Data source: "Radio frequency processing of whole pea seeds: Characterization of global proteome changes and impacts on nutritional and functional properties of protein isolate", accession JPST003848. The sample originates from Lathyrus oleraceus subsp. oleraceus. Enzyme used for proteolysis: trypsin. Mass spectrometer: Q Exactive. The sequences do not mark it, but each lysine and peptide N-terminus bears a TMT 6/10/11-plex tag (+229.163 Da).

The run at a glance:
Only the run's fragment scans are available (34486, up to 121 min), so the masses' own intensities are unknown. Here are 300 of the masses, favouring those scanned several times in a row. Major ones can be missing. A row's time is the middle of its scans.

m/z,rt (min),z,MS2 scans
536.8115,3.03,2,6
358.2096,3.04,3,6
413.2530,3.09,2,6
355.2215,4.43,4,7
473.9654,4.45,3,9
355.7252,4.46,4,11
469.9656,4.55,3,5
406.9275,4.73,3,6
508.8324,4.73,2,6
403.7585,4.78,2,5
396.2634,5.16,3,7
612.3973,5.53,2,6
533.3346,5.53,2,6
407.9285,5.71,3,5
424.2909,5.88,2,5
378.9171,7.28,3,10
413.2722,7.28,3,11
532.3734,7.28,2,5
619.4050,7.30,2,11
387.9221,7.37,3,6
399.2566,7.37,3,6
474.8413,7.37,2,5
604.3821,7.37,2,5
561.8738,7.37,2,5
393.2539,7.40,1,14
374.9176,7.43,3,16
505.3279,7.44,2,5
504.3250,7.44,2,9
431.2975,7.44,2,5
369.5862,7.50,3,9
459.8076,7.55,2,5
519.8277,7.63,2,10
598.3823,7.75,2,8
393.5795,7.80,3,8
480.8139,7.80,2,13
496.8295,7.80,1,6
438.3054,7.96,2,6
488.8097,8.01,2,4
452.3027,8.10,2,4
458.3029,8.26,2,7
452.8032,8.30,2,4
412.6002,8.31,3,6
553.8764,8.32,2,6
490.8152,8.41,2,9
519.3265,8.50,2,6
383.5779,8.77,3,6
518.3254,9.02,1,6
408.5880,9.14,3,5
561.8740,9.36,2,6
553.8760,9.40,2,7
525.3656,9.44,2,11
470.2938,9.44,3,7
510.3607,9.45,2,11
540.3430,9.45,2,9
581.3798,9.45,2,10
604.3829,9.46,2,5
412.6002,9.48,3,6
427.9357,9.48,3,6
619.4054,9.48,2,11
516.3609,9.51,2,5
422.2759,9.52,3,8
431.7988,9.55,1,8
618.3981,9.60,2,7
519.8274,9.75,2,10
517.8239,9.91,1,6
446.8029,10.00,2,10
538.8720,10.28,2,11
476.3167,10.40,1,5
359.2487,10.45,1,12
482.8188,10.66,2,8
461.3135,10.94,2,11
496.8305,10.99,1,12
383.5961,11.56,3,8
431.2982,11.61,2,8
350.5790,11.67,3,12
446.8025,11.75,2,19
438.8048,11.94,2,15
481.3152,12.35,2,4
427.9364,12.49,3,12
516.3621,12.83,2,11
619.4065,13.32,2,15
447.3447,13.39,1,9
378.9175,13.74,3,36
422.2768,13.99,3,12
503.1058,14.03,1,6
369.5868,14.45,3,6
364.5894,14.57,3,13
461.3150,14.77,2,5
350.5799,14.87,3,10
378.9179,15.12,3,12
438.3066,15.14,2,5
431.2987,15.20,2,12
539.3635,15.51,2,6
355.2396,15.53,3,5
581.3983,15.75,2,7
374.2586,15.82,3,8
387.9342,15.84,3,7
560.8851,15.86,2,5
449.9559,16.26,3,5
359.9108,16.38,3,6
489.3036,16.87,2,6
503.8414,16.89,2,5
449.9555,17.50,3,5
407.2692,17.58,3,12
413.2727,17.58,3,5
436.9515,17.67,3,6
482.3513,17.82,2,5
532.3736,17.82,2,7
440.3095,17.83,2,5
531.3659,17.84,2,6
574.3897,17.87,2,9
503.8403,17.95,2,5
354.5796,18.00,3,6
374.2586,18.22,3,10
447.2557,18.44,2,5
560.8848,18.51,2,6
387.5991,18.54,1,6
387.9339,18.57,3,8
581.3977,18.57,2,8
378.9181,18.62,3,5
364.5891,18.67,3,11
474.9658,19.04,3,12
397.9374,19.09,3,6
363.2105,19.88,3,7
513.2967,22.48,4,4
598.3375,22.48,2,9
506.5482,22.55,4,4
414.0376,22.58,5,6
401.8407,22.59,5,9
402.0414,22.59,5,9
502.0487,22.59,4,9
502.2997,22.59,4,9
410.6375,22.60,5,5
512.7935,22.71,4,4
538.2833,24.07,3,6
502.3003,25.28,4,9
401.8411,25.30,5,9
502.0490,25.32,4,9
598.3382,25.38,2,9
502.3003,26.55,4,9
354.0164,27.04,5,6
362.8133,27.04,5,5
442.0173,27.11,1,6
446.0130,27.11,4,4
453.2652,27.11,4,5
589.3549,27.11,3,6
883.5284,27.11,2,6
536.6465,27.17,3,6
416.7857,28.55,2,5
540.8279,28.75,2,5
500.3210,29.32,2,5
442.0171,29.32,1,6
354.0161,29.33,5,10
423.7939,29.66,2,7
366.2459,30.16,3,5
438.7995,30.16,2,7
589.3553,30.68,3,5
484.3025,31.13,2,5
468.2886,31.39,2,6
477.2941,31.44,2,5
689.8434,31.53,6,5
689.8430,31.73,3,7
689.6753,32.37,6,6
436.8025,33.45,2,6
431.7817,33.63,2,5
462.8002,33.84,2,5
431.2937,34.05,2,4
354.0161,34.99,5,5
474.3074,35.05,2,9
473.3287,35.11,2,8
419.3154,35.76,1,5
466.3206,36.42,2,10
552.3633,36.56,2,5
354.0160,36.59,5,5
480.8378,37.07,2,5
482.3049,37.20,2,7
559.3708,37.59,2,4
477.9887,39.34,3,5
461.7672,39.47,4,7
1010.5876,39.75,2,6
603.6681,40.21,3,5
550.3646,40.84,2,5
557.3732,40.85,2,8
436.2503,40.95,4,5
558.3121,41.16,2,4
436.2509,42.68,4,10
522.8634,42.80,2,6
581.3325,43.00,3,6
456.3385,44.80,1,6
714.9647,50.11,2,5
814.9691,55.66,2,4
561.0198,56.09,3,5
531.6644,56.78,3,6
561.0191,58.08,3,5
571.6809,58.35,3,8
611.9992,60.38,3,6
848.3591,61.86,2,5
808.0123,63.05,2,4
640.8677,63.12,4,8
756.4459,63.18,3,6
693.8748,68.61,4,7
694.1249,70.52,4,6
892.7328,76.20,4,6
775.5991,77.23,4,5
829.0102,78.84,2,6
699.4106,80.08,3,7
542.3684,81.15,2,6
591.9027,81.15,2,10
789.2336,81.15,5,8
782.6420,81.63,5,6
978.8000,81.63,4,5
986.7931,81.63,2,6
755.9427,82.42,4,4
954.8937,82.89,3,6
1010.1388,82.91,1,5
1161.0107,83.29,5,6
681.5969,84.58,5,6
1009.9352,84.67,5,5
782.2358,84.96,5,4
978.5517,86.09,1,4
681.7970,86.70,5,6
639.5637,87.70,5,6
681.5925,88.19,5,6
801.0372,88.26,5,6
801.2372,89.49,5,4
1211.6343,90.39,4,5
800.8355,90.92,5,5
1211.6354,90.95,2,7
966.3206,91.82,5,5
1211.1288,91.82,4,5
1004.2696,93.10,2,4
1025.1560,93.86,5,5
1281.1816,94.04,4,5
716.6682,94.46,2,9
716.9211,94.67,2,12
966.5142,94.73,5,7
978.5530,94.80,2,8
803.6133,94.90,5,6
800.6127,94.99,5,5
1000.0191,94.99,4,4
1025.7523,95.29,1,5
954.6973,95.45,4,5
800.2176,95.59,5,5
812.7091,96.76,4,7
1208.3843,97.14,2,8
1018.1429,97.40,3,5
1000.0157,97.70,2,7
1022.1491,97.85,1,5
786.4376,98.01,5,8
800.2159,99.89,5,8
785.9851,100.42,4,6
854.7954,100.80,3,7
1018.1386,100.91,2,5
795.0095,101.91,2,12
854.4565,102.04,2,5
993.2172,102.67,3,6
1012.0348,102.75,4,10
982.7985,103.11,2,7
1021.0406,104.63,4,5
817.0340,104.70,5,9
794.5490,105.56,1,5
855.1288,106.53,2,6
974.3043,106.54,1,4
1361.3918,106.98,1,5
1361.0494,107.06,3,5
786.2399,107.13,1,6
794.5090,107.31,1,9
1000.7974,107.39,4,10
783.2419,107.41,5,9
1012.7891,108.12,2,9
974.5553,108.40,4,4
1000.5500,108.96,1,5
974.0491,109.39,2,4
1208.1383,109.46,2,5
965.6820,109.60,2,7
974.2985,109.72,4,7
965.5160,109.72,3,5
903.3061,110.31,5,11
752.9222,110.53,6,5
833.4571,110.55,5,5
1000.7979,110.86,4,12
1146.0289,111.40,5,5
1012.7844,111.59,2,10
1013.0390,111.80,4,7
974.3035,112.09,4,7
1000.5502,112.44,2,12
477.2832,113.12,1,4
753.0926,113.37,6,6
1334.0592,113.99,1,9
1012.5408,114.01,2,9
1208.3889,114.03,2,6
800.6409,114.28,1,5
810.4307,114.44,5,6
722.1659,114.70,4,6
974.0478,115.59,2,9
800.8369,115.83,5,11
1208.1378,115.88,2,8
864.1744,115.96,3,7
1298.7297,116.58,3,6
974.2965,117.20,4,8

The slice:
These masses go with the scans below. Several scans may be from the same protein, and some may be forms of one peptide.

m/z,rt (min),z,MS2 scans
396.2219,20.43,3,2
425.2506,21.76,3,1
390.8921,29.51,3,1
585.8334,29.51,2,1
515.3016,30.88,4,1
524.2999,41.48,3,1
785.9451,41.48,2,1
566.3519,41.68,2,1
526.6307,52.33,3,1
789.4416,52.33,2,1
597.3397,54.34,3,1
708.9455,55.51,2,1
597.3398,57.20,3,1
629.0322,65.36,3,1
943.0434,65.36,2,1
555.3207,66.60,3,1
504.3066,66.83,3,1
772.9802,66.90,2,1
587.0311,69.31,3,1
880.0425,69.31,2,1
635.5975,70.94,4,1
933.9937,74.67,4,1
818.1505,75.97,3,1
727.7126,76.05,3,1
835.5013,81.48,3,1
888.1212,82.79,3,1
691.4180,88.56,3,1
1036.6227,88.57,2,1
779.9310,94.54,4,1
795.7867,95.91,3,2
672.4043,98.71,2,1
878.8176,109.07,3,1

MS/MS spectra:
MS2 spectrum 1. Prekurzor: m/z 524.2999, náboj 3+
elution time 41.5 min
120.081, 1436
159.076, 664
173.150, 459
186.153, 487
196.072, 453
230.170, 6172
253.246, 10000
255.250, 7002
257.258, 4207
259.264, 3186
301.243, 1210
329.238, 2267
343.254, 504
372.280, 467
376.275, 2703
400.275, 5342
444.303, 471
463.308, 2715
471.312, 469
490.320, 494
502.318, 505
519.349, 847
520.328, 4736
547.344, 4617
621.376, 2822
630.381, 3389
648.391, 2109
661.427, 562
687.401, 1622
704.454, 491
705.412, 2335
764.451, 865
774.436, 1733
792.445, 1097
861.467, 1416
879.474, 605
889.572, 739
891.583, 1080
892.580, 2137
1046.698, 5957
Proposed peptide: VAFTGSSATGSK (0.99)
Peaks accounted for:
120.081 → F immonium
159.076 → internal-TG
230.170 → cleaved tag
301.243 → a(1)
329.238 → b(1)
372.280 → a(2)
376.275 → y(1)
400.275 → b(2)
463.308 → y(2)
502.318 → y(3)-H2O
519.349 → a(3)
520.328 → y(3)
547.344 → b(3)
621.376 → y(4)
630.381 → b(4)-H2O
648.391 → b(4)
687.401 → b(5)-H2O
705.412 → b(5)
764.451 → a(6)
774.436 → b(6)-H2O
792.445 → b(6)
861.467 → b(7)-H2O
879.474 → b(7)

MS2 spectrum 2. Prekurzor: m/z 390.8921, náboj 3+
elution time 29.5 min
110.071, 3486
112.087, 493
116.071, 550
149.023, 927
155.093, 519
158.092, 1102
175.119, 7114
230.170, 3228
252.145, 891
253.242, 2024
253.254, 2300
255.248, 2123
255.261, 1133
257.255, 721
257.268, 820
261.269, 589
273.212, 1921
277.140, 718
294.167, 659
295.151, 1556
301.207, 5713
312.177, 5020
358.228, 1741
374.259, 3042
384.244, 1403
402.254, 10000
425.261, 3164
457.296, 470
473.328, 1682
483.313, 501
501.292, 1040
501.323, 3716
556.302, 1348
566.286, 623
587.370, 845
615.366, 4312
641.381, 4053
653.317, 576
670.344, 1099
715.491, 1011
Proposed peptide: ATVNMLHR (0.99)
Peaks accounted for:
110.071 → H immonium
112.087 → R-NH3 immonium
158.092 → y(1)-NH3
175.119 → y(1)
230.170 → cleaved tag
273.212 → a(1)
294.167 → y(2)-H2O
295.151 → y(2)-NH3
301.207 → b(1)
312.177 → y(2)
374.259 → a(2)
384.244 → b(2)-H2O
402.254 → b(2)
425.261 → y(3)
473.328 → a(3)
483.313 → b(3)-H2O
501.323 → b(3)
556.302 → y(4)
587.370 → a(4)
615.366 → b(4)
653.317 → y(5)-NH3
670.344 → y(5)

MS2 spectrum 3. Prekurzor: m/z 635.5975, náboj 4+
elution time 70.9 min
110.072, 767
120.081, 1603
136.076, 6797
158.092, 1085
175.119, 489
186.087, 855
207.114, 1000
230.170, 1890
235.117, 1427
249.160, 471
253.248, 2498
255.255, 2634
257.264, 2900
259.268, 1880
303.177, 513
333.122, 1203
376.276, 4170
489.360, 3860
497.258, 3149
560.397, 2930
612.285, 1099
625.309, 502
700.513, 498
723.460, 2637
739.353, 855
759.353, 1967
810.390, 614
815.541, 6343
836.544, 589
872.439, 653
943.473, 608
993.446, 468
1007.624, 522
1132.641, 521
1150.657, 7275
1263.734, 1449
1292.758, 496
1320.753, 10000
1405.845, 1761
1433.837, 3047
Proposed peptide: KLN(+0.98)GYDLGLYAIFDGHAGR (0.98)
Peaks accounted for:
110.072 → H immonium
120.081 → F immonium
136.076 → Y immonium
158.092 → y(1)-NH3
175.119 → y(1)
230.170 → cleaved tag
303.177 → y(3)
497.258 → y(5)
612.285 → y(6)
700.513 → b(2)
759.353 → y(7)
815.541 → b(3)
872.439 → y(8)
943.473 → y(9)
1132.641 → b(6)-H2O
1150.657 → b(6)
1263.734 → b(7)
1292.758 → a(8)
1320.753 → b(8)
1405.845 → a(9)
1433.837 → b(9)

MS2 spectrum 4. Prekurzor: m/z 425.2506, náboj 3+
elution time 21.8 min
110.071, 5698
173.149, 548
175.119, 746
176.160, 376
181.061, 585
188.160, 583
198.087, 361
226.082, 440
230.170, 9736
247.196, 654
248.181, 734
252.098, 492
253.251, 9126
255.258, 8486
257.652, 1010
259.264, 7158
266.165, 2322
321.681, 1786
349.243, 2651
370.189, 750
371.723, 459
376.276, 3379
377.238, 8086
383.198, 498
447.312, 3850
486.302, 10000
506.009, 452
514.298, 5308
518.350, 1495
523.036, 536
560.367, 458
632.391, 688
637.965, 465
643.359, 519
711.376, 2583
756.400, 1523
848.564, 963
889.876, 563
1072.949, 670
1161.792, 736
Proposed peptide: FHQNAAK (0.99)
Peaks accounted for:
110.071 → H immonium
230.170 → cleaved tag
257.652 → b(2)^2+
321.681 → b(3)^2+
349.243 → a(1)
370.189 → b(4)-NH3^2+
376.276 → y(1)
377.238 → b(1)
447.312 → y(2)
486.302 → a(2)
514.298 → b(2)
518.350 → y(3)
632.391 → y(4)
756.400 → b(4)

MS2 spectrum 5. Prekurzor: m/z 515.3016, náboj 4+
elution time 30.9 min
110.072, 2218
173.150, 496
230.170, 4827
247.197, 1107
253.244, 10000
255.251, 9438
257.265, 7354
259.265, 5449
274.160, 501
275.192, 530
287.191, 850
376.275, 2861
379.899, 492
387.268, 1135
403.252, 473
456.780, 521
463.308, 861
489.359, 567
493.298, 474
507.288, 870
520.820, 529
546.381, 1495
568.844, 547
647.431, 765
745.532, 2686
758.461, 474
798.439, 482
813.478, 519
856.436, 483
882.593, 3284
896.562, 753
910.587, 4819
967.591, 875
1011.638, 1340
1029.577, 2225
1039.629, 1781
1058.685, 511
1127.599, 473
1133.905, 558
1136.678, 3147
Proposed peptide: KSVHEPM(+15.99)QTGLK (0.90)
Peaks accounted for:
110.072 → H immonium
230.170 → cleaved tag
376.275 → y(1)
387.268 → b(3)^2+
489.359 → y(2)
546.381 → y(3)
568.844 → b(6)^2+
647.431 → y(4)
745.532 → a(3)
758.461 → y(5)-NH3
882.593 → a(4)
910.587 → b(4)
1011.638 → a(5)
1039.629 → b(5)
1136.678 → b(6)

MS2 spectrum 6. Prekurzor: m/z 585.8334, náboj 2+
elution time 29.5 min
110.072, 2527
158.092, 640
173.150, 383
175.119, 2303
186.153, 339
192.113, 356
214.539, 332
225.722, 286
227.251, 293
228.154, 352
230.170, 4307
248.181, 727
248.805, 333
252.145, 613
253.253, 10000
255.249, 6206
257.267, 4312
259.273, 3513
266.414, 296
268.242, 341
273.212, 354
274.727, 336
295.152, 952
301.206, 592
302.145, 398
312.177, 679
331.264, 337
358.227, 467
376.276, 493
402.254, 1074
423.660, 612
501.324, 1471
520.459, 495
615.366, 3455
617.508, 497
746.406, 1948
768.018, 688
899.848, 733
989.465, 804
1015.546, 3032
The same neutral mass as scan 2, in a different charge state and at about the same time. Recurring here: that scan's b(1), b(2), b(3), b(4), y(1) and y(2).
Proposed peptide: ATVNMLHR (0.99)
Peaks accounted for:
110.072 → H immonium
158.092 → y(1)-NH3
175.119 → y(1)
230.170 → cleaved tag
273.212 → a(1)
295.152 → y(2)-NH3
301.206 → b(1)
312.177 → y(2)
402.254 → b(2)
501.324 → b(3)
615.366 → b(4)
746.406 → b(5)

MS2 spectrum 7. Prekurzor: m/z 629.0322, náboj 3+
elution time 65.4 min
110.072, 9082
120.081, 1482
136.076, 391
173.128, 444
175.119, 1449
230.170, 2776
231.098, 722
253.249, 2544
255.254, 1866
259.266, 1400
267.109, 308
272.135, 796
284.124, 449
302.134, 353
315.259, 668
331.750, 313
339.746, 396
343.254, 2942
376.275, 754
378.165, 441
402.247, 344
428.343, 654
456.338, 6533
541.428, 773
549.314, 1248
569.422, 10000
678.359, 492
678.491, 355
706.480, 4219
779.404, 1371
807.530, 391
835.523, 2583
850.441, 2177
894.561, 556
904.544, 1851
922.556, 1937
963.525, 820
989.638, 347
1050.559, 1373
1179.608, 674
Proposed peptide: LILHESIATEFLNR (0.99)
Peaks accounted for:
110.072 → H immonium
120.081 → F immonium
175.119 → y(1)
230.170 → cleaved tag
231.098 → internal-TE
267.109 → internal-HE
272.135 → y(2)-NH3
284.124 → internal-ATE-H2O
302.134 → internal-ATE
315.259 → a(1)
343.254 → b(1)
378.165 → internal-TEF
402.247 → y(3)
428.343 → a(2)
456.338 → b(2)
541.428 → a(3)
549.314 → y(4)
569.422 → b(3)
678.359 → y(5)
678.491 → a(4)
706.480 → b(4)
779.404 → y(6)
807.530 → a(5)
835.523 → b(5)
850.441 → y(7)
894.561 → a(6)
904.544 → b(6)-H2O
922.556 → b(6)
963.525 → y(8)
1050.559 → y(9)
1179.608 → y(10)

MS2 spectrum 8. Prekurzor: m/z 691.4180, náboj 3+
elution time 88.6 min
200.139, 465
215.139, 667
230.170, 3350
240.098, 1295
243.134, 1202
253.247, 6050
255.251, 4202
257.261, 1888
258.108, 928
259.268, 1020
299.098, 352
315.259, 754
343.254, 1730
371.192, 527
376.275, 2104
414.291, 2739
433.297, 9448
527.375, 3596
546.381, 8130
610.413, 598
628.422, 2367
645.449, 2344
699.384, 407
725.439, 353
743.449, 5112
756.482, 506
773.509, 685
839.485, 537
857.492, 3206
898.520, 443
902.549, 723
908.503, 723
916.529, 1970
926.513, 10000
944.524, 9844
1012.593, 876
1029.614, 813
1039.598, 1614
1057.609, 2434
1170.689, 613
Proposed peptide: IALTDNSIIEQVLGK (0.99)
Peaks accounted for:
215.139 → internal-LT
230.170 → cleaved tag
240.098 → internal-EQ-H2O
243.134 → internal-IE
258.108 → internal-EQ
315.259 → a(1)
343.254 → b(1)
371.192 → internal-IEQ
376.275 → y(1)
414.291 → b(2)
433.297 → y(2)
527.375 → b(3)
546.381 → y(3)
610.413 → b(4)-H2O
628.422 → b(4)
645.449 → y(4)
725.439 → b(5)-H2O
743.449 → b(5)
756.482 → y(5)-NH3
773.509 → y(5)
839.485 → b(6)-H2O
857.492 → b(6)
902.549 → y(6)
916.529 → a(7)
926.513 → b(7)-H2O
944.524 → b(7)
1029.614 → a(8)
1039.598 → b(8)-H2O
1057.609 → b(8)
1170.689 → b(9)

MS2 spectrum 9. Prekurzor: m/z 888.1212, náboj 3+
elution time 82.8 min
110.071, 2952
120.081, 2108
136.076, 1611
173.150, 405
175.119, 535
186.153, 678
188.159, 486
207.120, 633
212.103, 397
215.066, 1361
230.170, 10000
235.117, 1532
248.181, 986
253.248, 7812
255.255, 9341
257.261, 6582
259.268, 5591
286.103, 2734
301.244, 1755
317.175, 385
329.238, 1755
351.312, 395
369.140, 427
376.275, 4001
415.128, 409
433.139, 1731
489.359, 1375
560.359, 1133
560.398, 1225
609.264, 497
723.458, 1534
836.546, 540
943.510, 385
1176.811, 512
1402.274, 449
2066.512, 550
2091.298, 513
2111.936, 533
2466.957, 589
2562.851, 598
Proposed peptide: no confident match

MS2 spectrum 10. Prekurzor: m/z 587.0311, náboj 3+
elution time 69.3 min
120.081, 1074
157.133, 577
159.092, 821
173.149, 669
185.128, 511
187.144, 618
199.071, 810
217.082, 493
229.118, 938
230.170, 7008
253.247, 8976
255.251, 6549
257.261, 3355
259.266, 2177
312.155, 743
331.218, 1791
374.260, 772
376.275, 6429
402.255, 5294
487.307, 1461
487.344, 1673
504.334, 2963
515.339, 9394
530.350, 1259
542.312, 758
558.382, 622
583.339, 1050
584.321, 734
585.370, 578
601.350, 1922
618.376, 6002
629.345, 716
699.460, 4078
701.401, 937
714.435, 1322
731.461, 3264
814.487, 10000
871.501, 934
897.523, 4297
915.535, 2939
Proposed peptide: TAIAIDTILNQK (0.99)
Peaks accounted for:
157.133 → internal-AI-CO
185.128 → internal-AI
199.071 → internal-DT-H2O
217.082 → internal-DT
229.118 → internal-ID
230.170 → cleaved tag
331.218 → b(1)
374.260 → a(2)
376.275 → y(1)
402.255 → b(2)
487.307 → y(2)-NH3
487.344 → a(3)
504.334 → y(2)
515.339 → b(3)
601.350 → y(3)-NH3
618.376 → y(3)
699.460 → b(5)
714.435 → y(4)-NH3
731.461 → y(4)
814.487 → b(6)
897.523 → b(7)-H2O
915.535 → b(7)

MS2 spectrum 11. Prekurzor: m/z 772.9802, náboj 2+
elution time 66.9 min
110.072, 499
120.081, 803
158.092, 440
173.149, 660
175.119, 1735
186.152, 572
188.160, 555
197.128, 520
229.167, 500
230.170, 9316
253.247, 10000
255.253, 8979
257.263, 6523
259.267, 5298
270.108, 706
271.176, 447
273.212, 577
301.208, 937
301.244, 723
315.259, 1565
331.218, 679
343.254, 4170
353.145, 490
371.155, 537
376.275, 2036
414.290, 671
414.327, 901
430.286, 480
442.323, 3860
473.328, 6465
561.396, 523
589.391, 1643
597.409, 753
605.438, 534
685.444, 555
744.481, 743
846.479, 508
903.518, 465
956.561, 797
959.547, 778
Proposed peptide: LVFPDGTIPK (0.90)
Peaks accounted for:
120.081 → F immonium
230.170 → cleaved tag
270.108 → internal-PDG
315.259 → a(1)
343.254 → b(1)
371.155 → internal-PDGT
376.275 → y(1)
414.327 → a(2)
442.323 → b(2)
473.328 → y(2)
561.396 → a(3)
589.391 → b(3)
744.481 → y(5)
956.561 → y(7)
959.547 → b(7)

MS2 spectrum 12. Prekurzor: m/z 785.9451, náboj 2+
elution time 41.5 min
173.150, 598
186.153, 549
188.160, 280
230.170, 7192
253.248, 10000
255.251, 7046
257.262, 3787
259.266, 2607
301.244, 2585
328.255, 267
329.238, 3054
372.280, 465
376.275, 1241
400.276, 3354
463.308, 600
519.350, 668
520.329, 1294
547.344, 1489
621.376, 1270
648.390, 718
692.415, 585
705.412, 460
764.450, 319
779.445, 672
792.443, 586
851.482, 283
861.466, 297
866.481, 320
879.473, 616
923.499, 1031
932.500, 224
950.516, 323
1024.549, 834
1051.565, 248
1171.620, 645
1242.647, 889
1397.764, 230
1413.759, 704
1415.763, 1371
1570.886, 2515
The same neutral mass as scan 1, in a different charge state and at about the same time. Recurring here: scan 1's b(4), b(5), b(6), b(7), y(1), y(2), y(3) and y(4).
Proposed peptide: VAFTGSSATGSK (0.99)
Peaks accounted for:
230.170 → cleaved tag
301.244 → a(1)
329.238 → b(1)
372.280 → a(2)
376.275 → y(1)
400.276 → b(2)
463.308 → y(2)
519.350 → a(3)
520.329 → y(3)
547.344 → b(3)
621.376 → y(4)
648.390 → b(4)
692.415 → y(5)
705.412 → b(5)
764.450 → a(6)
779.445 → y(6)
792.443 → b(6)
851.482 → a(7)
861.466 → b(7)-H2O
866.481 → y(7)
879.473 → b(7)
923.499 → y(8)
932.500 → b(8)-H2O
950.516 → b(8)
1024.549 → y(9)
1051.565 → b(9)
1171.620 → y(10)
1242.647 → y(11)
1570.886 → parent

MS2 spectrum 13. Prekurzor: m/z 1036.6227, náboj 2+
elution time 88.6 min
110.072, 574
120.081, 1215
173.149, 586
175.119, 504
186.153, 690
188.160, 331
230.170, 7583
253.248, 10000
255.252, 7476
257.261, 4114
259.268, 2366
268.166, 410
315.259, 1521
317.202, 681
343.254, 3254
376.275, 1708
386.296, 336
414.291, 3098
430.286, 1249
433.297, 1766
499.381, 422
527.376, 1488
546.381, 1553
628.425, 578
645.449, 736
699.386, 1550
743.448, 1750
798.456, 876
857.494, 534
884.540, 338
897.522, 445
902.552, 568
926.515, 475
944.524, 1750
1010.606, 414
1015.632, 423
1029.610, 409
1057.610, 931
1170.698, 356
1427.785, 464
Same neutral mass as scan 8, at another charge and at about the same time. The peaks in common include scan 8's b(7), b(8), b(9), y(1), y(2), y(3), y(4) and y(6).
Proposed peptide: IALTDNSIIEQVLGK (0.99)
Peaks accounted for:
230.170 → cleaved tag
315.259 → a(1)
343.254 → b(1)
376.275 → y(1)
386.296 → a(2)
414.291 → b(2)
433.297 → y(2)
499.381 → a(3)
527.376 → b(3)
546.381 → y(3)
628.425 → b(4)
645.449 → y(4)
743.448 → b(5)
857.494 → b(6)
884.540 → y(6)-H2O
902.552 → y(6)
926.515 → b(7)-H2O
944.524 → b(7)
1015.632 → y(7)
1029.610 → a(8)
1057.610 → b(8)
1170.698 → b(9)
1427.785 → b(11)

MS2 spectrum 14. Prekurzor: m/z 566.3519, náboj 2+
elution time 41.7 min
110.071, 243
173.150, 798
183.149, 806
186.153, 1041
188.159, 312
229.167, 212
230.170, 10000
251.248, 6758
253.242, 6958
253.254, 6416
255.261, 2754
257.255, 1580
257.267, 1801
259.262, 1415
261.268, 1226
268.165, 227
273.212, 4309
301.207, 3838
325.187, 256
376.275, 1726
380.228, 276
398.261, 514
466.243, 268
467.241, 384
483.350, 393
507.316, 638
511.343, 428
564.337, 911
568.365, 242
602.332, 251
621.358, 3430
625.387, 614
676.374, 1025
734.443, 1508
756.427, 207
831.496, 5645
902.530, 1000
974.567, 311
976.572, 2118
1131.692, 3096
Proposed peptide: APLGGMK (0.99)
Peaks accounted for:
230.170 → cleaved tag
268.165 → internal-PLG
273.212 → a(1)
301.207 → b(1)
325.187 → internal-PLGG
376.275 → y(1)
398.261 → b(2)
483.350 → a(3)
507.316 → y(2)
511.343 → b(3)
564.337 → y(3)
568.365 → b(4)
621.358 → y(4)
625.387 → b(5)
734.443 → y(5)
756.427 → b(6)
831.496 → y(6)
1131.692 → parent

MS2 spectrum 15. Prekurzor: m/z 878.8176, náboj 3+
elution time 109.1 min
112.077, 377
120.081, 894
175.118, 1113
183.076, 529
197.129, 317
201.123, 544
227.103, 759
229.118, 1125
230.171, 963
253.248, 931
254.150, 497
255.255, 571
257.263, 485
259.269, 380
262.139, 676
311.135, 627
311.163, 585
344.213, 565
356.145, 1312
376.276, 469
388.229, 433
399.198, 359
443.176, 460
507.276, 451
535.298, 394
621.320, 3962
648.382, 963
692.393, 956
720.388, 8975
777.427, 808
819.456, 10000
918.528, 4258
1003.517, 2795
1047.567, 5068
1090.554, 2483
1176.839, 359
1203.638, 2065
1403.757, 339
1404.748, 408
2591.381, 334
Proposed peptide: NYNVVVEIASILSPEELFNVR (0.99)
Peaks accounted for:
120.081 → F immonium
175.118 → y(1)
201.123 → internal-SI
227.103 → internal-PE
229.118 → internal-VE
230.171 → cleaved tag
344.213 → b(1)
356.145 → internal-PEE
388.229 → y(3)
443.176 → internal-SPEE
507.276 → b(2)
535.298 → y(4)
621.320 → b(3)
648.382 → y(5)
692.393 → a(4)
720.388 → b(4)
777.427 → y(6)
819.456 → b(5)
918.528 → b(6)
1003.517 → y(8)
1047.567 → b(7)
1090.554 → y(9)
1203.638 → y(10)
1403.757 → y(12)

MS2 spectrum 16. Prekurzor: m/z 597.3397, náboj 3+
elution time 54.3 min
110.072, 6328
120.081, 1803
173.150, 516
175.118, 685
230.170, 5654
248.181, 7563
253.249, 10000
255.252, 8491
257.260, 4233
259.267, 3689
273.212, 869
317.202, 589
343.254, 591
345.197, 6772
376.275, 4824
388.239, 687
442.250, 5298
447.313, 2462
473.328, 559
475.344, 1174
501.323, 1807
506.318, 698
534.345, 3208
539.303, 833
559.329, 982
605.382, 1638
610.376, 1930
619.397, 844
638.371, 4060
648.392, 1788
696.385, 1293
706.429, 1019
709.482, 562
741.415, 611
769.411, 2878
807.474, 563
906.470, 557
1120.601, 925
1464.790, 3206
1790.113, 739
Proposed peptide: SALFPGFNDHVK (0.99)
Peaks accounted for:
110.072 → H immonium
120.081 → F immonium
230.170 → cleaved tag
317.202 → b(1)
376.275 → y(1)
388.239 → b(2)
473.328 → a(3)
475.344 → y(2)
501.323 → b(3)
648.392 → b(4)

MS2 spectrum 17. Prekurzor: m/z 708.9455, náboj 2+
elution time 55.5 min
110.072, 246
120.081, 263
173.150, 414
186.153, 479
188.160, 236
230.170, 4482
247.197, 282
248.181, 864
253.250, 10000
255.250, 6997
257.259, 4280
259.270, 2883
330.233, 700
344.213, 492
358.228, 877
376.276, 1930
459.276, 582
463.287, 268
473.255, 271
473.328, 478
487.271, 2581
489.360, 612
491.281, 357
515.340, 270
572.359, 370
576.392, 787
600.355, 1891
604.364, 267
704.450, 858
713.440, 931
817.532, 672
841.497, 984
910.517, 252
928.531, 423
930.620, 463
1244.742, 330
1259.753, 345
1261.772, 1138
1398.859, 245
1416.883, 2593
Proposed peptide: QELLQSLK (0.99)
Peaks accounted for:
230.170 → cleaved tag
330.233 → a(1)
344.213 → y(4)-NH3^2+
358.228 → b(1)
376.276 → y(1)
459.276 → a(2)
487.271 → b(2)
489.360 → y(2)
572.359 → a(3)
576.392 → y(3)
600.355 → b(3)
704.450 → y(4)
713.440 → b(4)
817.532 → y(5)
841.497 → b(5)
910.517 → b(6)-H2O
928.531 → b(6)
930.620 → y(6)
1416.883 → parent

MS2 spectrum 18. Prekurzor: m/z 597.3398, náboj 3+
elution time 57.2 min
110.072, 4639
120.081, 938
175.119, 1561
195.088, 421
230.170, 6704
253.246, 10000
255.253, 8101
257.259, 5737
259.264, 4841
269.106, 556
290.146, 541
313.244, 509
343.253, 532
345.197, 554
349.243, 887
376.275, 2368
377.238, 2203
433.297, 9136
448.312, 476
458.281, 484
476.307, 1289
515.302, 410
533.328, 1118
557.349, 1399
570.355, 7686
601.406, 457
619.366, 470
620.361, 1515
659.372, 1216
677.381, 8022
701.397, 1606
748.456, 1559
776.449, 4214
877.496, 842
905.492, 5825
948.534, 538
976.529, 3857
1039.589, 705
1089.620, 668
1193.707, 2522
Proposed peptide: FVGSGVEAIMHGK (0.99)
Peaks accounted for:
110.072 → H immonium
120.081 → F immonium
195.088 → internal-HG
230.170 → cleaved tag
269.106 → internal-MH
349.243 → a(1)
376.275 → y(1)
377.238 → b(1)
433.297 → y(2)
448.312 → a(2)
476.307 → b(2)
533.328 → b(3)
570.355 → y(3)
620.361 → b(4)
659.372 → b(5)-H2O
677.381 → b(5)
701.397 → y(4)
748.456 → a(6)
776.449 → b(6)
877.496 → a(7)
905.492 → b(7)
948.534 → a(8)
976.529 → b(8)
1089.620 → b(9)

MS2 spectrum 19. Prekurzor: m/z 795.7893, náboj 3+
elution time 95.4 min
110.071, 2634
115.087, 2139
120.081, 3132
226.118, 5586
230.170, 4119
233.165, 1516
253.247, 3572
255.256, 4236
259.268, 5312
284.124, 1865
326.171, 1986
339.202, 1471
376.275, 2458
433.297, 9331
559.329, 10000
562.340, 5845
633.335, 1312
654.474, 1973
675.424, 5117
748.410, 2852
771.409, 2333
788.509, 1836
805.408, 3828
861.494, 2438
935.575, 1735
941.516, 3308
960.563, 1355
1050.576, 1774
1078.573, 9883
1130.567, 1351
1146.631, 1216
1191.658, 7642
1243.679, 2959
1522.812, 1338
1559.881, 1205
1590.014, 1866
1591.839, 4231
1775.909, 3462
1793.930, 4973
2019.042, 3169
Proposed peptide: GFNEQPLDILGSLSLSPIVR selected as M+1 (0.50); else NFVWLKSSVSHYFRR selected as M+1 (0.05)
Fragments explained for the first candidate:
120.081 → F immonium
230.170 → cleaved tag
562.340 → y(11)-H2O^2+
805.408 → b(5)
1130.567 → b(8)

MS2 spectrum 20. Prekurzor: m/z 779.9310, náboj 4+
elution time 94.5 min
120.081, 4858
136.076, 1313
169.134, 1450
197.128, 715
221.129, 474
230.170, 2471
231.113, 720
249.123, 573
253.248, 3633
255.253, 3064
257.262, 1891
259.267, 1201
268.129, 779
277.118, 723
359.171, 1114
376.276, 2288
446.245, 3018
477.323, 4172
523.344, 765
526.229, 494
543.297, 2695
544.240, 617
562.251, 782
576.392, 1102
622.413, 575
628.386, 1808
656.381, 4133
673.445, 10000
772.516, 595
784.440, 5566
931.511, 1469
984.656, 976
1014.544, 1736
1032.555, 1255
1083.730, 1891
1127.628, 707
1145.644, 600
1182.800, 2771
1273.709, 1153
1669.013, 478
Proposed peptide: SEPIQFTIQPSTFELYSFVPVTK (0.99)
Peaks accounted for:
120.081 → F immonium
136.076 → Y immonium
169.134 → internal-VP-CO
197.128 → internal-VP
221.129 → internal-FT-CO
230.170 → cleaved tag
231.113 → internal-FT-H2O
249.123 → internal-FT
277.118 → internal-FE
376.276 → y(1)
446.245 → b(2)
477.323 → y(2)
543.297 → b(3)
562.251 → internal-PSTFE
576.392 → y(3)
628.386 → a(4)
656.381 → b(4)
673.445 → y(4)
772.516 → y(5)
784.440 → b(5)
931.511 → b(6)
1014.544 → b(7)-H2O
1032.555 → b(7)
1127.628 → b(8)-H2O
1145.644 → b(8)
1273.709 → b(9)

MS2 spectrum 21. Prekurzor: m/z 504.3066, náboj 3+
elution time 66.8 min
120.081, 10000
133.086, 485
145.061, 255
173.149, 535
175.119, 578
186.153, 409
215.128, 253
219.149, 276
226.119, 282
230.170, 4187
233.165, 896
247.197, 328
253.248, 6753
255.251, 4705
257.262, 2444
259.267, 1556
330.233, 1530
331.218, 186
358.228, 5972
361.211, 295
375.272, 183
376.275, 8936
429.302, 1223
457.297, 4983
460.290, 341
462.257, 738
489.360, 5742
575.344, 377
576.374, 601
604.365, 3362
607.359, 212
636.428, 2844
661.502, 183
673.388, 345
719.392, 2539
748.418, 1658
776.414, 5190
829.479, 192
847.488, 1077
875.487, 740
Proposed peptide: QVFN(+0.98)GVFLK (0.99)
Peaks accounted for:
120.081 → F immonium
230.170 → cleaved tag
330.233 → a(1)
358.228 → b(1)
376.275 → y(1)
429.302 → a(2)
457.297 → b(2)
489.360 → y(2)
576.374 → a(3)
604.365 → b(3)
636.428 → y(3)
719.392 → b(4)
748.418 → a(5)
776.414 → b(5)
847.488 → a(6)
875.487 → b(6)

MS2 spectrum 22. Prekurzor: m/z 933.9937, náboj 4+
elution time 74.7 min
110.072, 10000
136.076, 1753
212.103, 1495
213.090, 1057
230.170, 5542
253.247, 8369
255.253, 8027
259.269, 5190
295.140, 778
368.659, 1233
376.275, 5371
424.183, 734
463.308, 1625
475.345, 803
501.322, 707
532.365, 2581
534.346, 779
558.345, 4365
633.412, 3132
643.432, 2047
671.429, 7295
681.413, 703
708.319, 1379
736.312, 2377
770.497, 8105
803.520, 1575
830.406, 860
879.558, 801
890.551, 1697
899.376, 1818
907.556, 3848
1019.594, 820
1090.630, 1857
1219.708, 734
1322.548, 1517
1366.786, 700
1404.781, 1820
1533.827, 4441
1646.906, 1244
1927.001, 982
Proposed peptide: ASLGLVHPSQANELYDSMHSYLAESGITGVK (0.99)
Peaks accounted for:
110.072 → H immonium
136.076 → Y immonium
230.170 → cleaved tag
376.275 → y(1)
475.345 → y(2)
501.322 → b(3)
532.365 → y(3)
558.345 → b(4)
633.412 → y(4)
643.432 → a(5)
671.429 → b(5)
770.497 → b(6)
803.520 → y(6)
879.558 → a(7)
890.551 → y(7)
907.556 → b(7)
1019.594 → y(8)
1090.630 → y(9)
1219.708 → b(10)
1366.786 → y(11)
1404.781 → b(12)
1533.827 → b(13)
1646.906 → b(14)

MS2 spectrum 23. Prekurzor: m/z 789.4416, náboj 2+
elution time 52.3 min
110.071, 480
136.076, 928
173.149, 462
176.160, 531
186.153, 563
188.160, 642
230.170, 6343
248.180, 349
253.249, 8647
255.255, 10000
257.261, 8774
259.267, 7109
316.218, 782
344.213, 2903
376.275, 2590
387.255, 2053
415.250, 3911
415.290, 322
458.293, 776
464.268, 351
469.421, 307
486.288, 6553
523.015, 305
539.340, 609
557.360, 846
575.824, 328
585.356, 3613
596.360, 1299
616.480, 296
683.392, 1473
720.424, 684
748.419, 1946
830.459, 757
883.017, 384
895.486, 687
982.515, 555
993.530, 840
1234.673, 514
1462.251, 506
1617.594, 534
Proposed peptide: NAAVYFSGYK (0.99)
Peaks accounted for:
136.076 → Y immonium
230.170 → cleaved tag
316.218 → a(1)
344.213 → b(1)
376.275 → y(1)
387.255 → a(2)
415.250 → b(2)
458.293 → a(3)
486.288 → b(3)
539.340 → y(2)
557.360 → a(4)
585.356 → b(4)
596.360 → y(3)
683.392 → y(4)
720.424 → a(5)
748.419 → b(5)
830.459 → y(5)
895.486 → b(6)
982.515 → b(7)
993.530 → y(6)
1234.673 → y(9)

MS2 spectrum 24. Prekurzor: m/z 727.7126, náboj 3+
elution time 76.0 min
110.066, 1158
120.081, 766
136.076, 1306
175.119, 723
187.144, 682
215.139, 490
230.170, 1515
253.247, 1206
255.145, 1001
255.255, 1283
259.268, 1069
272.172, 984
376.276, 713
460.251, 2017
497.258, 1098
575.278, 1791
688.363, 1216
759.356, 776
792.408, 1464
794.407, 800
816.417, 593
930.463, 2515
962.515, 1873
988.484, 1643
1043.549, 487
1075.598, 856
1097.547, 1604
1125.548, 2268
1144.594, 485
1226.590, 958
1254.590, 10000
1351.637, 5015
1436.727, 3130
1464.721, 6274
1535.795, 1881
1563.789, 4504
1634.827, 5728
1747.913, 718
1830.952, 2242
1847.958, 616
Against scan 3, the neutral mass is about 358.24 Da lighter. The peaks in common include scan 3's y(1), y(5) and y(7). Shifted by that mass: scan 3's b(6) to 792.408 (b(5) here), b(8) to 962.515 (b(7) here), b(9) to 1075.598 (b(8) here).
Proposed peptide: LNGYDLGLYAIFDGHAGR (0.90)
Peaks accounted for:
120.081 → F immonium
136.076 → Y immonium
175.119 → y(1)
230.170 → cleaved tag
497.258 → y(5)
759.356 → y(7)
792.408 → b(5)
962.515 → b(7)
1075.598 → b(8)

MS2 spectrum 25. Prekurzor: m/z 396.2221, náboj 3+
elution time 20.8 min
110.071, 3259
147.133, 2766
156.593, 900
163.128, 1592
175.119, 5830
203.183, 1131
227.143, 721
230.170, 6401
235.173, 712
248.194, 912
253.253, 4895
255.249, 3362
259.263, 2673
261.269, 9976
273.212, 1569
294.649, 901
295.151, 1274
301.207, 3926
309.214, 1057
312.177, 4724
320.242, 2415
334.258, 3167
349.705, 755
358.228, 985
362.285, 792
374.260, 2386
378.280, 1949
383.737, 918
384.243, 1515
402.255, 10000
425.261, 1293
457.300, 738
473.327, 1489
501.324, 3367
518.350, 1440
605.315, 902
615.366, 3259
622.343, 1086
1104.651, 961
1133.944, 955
Compared with scan 2, this peptide measures about 15.99 Da heavier. Shared peaks include scan 2's b(1), b(2), b(3), b(4), y(1), y(2) and y(3).
Proposed peptide: ATVNM(+15.99)LHR (0.99)
Peaks accounted for:
110.071 → H immonium
156.593 → y(2)^2+
175.119 → y(1)
230.170 → cleaved tag
273.212 → a(1)
295.151 → y(2)-NH3
301.207 → b(1)
312.177 → y(2)
374.260 → a(2)
384.243 → b(2)-H2O
402.255 → b(2)
425.261 → y(3)
473.327 → a(3)
501.324 → b(3)
615.366 → b(4)
622.343 → y(5)-CH4SO

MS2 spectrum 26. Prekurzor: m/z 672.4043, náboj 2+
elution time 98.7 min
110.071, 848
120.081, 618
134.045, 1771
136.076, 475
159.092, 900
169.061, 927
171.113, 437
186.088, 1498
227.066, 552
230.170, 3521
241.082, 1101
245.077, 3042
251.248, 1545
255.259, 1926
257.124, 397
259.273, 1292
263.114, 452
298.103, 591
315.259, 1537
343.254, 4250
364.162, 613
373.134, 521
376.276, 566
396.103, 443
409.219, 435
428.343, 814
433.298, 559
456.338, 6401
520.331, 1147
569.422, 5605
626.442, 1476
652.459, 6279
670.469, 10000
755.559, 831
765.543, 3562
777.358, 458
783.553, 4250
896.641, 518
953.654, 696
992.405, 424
Proposed peptide: LLLTLLGQED (0.99)
Peaks accounted for:
134.045 → y(1)
171.113 → internal-LG
186.088 → internal-GQ
230.170 → cleaved tag
245.077 → y(2)-H2O
315.259 → a(1)
343.254 → b(1)
373.134 → y(3)-H2O
428.343 → a(2)
456.338 → b(2)
569.422 → b(3)
652.459 → b(4)-H2O
670.469 → b(4)
755.559 → a(5)
765.543 → b(5)-H2O
783.553 → b(5)
896.641 → b(6)
953.654 → b(7)

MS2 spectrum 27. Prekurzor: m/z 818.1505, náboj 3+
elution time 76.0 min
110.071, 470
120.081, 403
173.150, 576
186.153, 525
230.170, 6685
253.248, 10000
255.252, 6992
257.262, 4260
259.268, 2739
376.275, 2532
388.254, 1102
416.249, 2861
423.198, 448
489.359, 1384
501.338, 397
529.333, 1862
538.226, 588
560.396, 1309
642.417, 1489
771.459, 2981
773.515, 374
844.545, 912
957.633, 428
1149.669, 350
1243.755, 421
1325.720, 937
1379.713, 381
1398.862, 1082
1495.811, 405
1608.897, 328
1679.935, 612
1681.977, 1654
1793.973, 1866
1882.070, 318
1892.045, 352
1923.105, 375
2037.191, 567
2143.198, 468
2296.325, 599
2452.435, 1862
Proposed peptide: WILEPADRDAVLANVALK (0.99)
Peaks accounted for:
230.170 → cleaved tag
376.275 → y(1)
388.254 → a(1)
416.249 → b(1)
489.359 → y(2)
501.338 → a(2)
529.333 → b(2)
560.396 → y(3)
642.417 → b(3)
771.459 → b(4)
773.515 → y(5)
844.545 → y(6)
957.633 → y(7)
1379.713 → b(10)-NH3
1398.862 → y(11)
1495.811 → b(11)
1608.897 → b(12)
1679.935 → b(13)
1681.977 → y(14)
1793.973 → b(14)
2037.191 → y(17)
2452.435 → parent

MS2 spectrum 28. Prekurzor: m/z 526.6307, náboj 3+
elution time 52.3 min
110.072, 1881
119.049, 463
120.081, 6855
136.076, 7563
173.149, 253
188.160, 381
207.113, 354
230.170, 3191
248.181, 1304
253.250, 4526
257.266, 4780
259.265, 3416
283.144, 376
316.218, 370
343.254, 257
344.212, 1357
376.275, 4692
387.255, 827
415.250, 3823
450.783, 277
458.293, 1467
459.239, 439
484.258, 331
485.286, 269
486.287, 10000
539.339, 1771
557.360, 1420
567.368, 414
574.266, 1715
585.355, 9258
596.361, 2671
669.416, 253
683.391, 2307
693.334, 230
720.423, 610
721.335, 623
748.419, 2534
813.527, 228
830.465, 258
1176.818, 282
Same neutral mass as scan 23, in a different charge state and at about the same time. Recurring here: scan 23's b(3), b(4), b(5), y(1), y(2), y(3), y(4) and y(5).
Proposed peptide: NAAVYFSGYK (0.99)
Peaks accounted for:
120.081 → F immonium
136.076 → Y immonium
230.170 → cleaved tag
316.218 → a(1)
344.212 → b(1)
376.275 → y(1)
387.255 → a(2)
415.250 → b(2)
458.293 → a(3)
486.287 → b(3)
539.339 → y(2)
557.360 → a(4)
585.355 → b(4)
596.361 → y(3)
683.391 → y(4)
720.423 → a(5)
748.419 → b(5)
830.465 → y(5)

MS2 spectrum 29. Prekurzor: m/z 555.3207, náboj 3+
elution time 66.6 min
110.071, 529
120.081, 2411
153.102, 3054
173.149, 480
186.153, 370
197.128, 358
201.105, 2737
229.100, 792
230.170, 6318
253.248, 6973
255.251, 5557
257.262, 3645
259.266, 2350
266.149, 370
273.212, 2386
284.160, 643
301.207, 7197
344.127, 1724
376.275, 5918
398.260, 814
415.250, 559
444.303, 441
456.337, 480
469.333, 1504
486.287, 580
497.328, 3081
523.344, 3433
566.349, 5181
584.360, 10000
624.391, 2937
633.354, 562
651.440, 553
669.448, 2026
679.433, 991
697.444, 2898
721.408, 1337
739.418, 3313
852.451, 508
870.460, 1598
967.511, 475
Proposed peptide: APVSLPMDTFK (0.99)
Peaks accounted for:
120.081 → F immonium
197.128 → internal-PV
201.105 → internal-PM-CO
229.100 → internal-PM
230.170 → cleaved tag
266.149 → internal-PVS-H2O
273.212 → a(1)
284.160 → internal-PVS
301.207 → b(1)
344.127 → internal-PMD
376.275 → y(1)
398.260 → b(2)
469.333 → a(3)
497.328 → b(3)
523.344 → y(2)
566.349 → b(4)-H2O
584.360 → b(4)
624.391 → y(3)
669.448 → a(5)
679.433 → b(5)-H2O
697.444 → b(5)
721.408 → y(4)-H2O
739.418 → y(4)
852.451 → y(5)-H2O
870.460 → y(5)
967.511 → y(6)

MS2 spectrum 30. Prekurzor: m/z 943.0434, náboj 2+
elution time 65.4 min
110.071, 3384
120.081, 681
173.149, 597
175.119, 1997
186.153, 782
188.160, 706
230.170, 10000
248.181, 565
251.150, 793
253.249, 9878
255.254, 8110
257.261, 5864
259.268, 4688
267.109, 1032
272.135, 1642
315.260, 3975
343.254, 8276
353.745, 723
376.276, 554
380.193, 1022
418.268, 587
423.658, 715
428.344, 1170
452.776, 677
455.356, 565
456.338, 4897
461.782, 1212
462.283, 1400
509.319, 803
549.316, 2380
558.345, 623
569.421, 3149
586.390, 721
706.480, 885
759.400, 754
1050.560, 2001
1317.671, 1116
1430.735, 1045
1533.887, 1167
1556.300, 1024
The same neutral mass as scan 7, in a different charge state and at about the same time. Shared peaks include that scan's b(1), b(2), b(3), b(4), y(1), y(4) and y(9).
Proposed peptide: LILHESIATEFLNR (0.99)
Peaks accounted for:
110.071 → H immonium
120.081 → F immonium
175.119 → y(1)
230.170 → cleaved tag
272.135 → y(2)-NH3
315.260 → a(1)
343.254 → b(1)
380.193 → internal-LHE
428.344 → a(2)
456.338 → b(2)
509.319 → b(7)-H2O^2+
549.316 → y(4)
569.421 → b(3)
706.480 → b(4)
1050.560 → y(9)

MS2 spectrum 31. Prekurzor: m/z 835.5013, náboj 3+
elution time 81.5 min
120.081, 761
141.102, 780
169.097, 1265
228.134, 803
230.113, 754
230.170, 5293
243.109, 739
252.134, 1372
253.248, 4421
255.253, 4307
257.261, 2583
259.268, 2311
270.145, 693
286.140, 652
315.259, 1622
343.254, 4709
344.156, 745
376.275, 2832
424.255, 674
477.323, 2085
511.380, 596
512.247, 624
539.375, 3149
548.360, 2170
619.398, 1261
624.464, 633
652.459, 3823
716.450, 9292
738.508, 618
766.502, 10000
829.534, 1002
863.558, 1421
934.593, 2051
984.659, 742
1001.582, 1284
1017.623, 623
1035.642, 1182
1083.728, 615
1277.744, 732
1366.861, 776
Proposed peptide: IPVINPATQNIIGDIPAATK (0.99)
Peaks accounted for:
141.102 → internal-PA-CO
169.097 → internal-PA
228.134 → internal-IN
230.113 → internal-TQ
230.170 → cleaved tag
243.109 → internal-QN
252.134 → internal-PAT-H2O
270.145 → internal-PAT
286.140 → internal-IGD
315.259 → a(1)
343.254 → b(1)
344.156 → internal-TQN
376.275 → y(1)
424.255 → internal-PVIN
477.323 → y(2)
511.380 → a(3)
512.247 → internal-PATQN
539.375 → b(3)
548.360 → y(3)
619.398 → y(4)
624.464 → a(4)
652.459 → b(4)
716.450 → y(5)
738.508 → a(5)
766.502 → b(5)
829.534 → y(6)
863.558 → b(6)
934.593 → b(7)
1001.582 → y(8)
1017.623 → b(8)-H2O
1035.642 → b(8)
1277.744 → b(10)

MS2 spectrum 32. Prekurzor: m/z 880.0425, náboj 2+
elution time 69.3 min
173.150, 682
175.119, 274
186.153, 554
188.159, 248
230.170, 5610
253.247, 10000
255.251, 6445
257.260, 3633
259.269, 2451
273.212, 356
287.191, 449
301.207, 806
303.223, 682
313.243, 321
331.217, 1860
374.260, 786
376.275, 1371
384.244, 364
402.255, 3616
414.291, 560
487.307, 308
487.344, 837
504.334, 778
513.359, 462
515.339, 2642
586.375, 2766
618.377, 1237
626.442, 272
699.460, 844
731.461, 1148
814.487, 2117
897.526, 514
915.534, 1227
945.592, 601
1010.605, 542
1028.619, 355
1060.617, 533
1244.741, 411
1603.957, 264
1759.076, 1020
Same neutral mass as scan 10, in a different charge state and at about the same time. The peaks in common include that scan's b(3), b(5), b(6), b(7), y(1), y(2), y(3) and y(4).
Proposed peptide: TAIAIDTILNQK (0.99)
Peaks accounted for:
230.170 → cleaved tag
303.223 → a(1)
331.217 → b(1)
374.260 → a(2)
376.275 → y(1)
384.244 → b(2)-H2O
402.255 → b(2)
487.307 → y(2)-NH3
487.344 → a(3)
504.334 → y(2)
515.339 → b(3)
586.375 → b(4)
618.377 → y(3)
699.460 → b(5)
731.461 → y(4)
814.487 → b(6)
897.526 → b(7)-H2O
915.534 → b(7)
945.592 → y(6)
1010.605 → b(8)-H2O
1028.619 → b(8)
1060.617 → y(7)
1244.741 → y(9)
1759.076 → parent

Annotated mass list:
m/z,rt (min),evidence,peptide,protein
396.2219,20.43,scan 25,ATVNM(+15.99)LHR,60S ribosomal protein L7-4 (A0A9D5GYW1)
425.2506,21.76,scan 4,FHQNAAK,Histone deacetylase hdt1 (A0A9D4VRF6)
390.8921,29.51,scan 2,ATVNMLHR,60S ribosomal protein L7-4 (A0A9D5GYW1)
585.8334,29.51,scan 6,ATVNMLHR,60S ribosomal protein L7-4 (A0A9D5GYW1)
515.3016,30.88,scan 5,KSVHEPM(+15.99)QTGLK,ATPA
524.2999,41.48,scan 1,VAFTGSSATGSK,AMADH2
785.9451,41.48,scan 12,VAFTGSSATGSK,AMADH2
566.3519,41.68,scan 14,APLGGMK,60S ribosomal protein L7-4 (A0A9D5GYW1)
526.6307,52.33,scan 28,NAAVYFSGYK,Histone deacetylase hdt1 (A0A9D4VRF6)
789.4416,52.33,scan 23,NAAVYFSGYK,Histone deacetylase hdt1 (A0A9D4VRF6)
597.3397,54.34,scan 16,SALFPGFNDHVK,STS1
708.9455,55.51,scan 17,QELLQSLK,ATPA
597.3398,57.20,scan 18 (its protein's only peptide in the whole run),FVGSGVEAIMHGK,Uncharacterized protein (A0A9D5AQX0) (rests on one peptide)
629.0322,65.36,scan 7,LILHESIATEFLNR,AMADH2
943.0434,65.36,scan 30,LILHESIATEFLNR,AMADH2
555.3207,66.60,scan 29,APVSLPMDTFK,AMADH2
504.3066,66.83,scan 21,QVFN(+0.98)GVFLK,60S ribosomal protein L7-4 (A0A9D5GYW1)
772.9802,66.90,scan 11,LVFPDGTIPK,STS1
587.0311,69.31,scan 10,TAIAIDTILNQK,ATPA
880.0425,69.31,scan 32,TAIAIDTILNQK,ATPA
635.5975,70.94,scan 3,KLN(+0.98)GYDLGLYAIFDGHAGR,protein-serine/threonine phosphatase (A0A9D4ZU94)
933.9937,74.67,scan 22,ASLGLVHPSQANELYDSMHSYLAESGITGVK,STS1
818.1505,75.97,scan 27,WILEPADRDAVLANVALK,Annexin (A0A9D4XMD3)
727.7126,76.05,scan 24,LNGYDLGLYAIFDGHAGR,protein-serine/threonine phosphatase (A0A9D4ZU94)
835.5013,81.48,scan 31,IPVINPATQNIIGDIPAATK,AMADH2
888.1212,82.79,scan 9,unlabelled,-
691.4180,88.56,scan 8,IALTDNSIIEQVLGK,60S ribosomal protein L7-4 (A0A9D5GYW1)
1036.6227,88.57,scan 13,IALTDNSIIEQVLGK,60S ribosomal protein L7-4 (A0A9D5GYW1)
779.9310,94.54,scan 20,SEPIQFTIQPSTFELYSFVPVTK,STS1
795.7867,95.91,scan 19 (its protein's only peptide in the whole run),GFNEQPLDILGSLSLSPIVR selected as M+1 (uncertain),"Nucleosome assembly protein 1 (A0A9D5BLB3), if the peptide is right (rests on one peptide)"
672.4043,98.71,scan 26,LLLTLLGQED,Annexin (A0A9D4XMD3)
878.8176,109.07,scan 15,NYNVVVEIASILSPEELFNVR,Annexin (A0A9D4XMD3)

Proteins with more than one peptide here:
- Scans 1, 7, 12, 29, 30 and 31: 4 peptides of Aminoaldehyde dehydrogenase 2, peroxisomal (AMADH2, Q93YB2). These scans cover residues 25-44, 134-144, 234-245 and 300-313 of its 503 residues.
- Scans 2, 6, 8, 13, 14, 21 and 25: 4 peptides of 60S ribosomal protein L7-4 (KIW84_013959, A0A9D5GYW1). These scans cover residues 112-120, 124-131, 163-177 and 211-217 of its 244 residues.
- Scans 3 and 24: 2 peptides of protein-serine/threonine phosphatase (KIW84_072364, A0A9D4ZU94). These scans cover residues 98-116 of its 320 residues.
- Scans 4, 23 and 28: 2 peptides of Histone deacetylase hdt1 (KIW84_074497, A0A9D4VRF6). These scans cover residues 91-100 and 278-284 of its 327 residues.
- Scans 5, 10, 17 and 32: 3 peptides of ATP synthase subunit alpha, mitochondrial (ATPA, P05493). These scans cover residues 142-153, 178-189 and 477-484 of its 507 residues.
- Scans 11, 16, 20 and 22: 4 peptides of Stachyose synthase (STS1, Q93XK2). These scans cover residues 150-161, 449-479, 626-635 and 741-763 of its 853 residues.
- Scans 15, 26 and 27: 3 peptides of Annexin (KIW84_044884, A0A9D4XMD3). These scans cover residues 79-96, 100-120 and 304-313 of its 313 residues.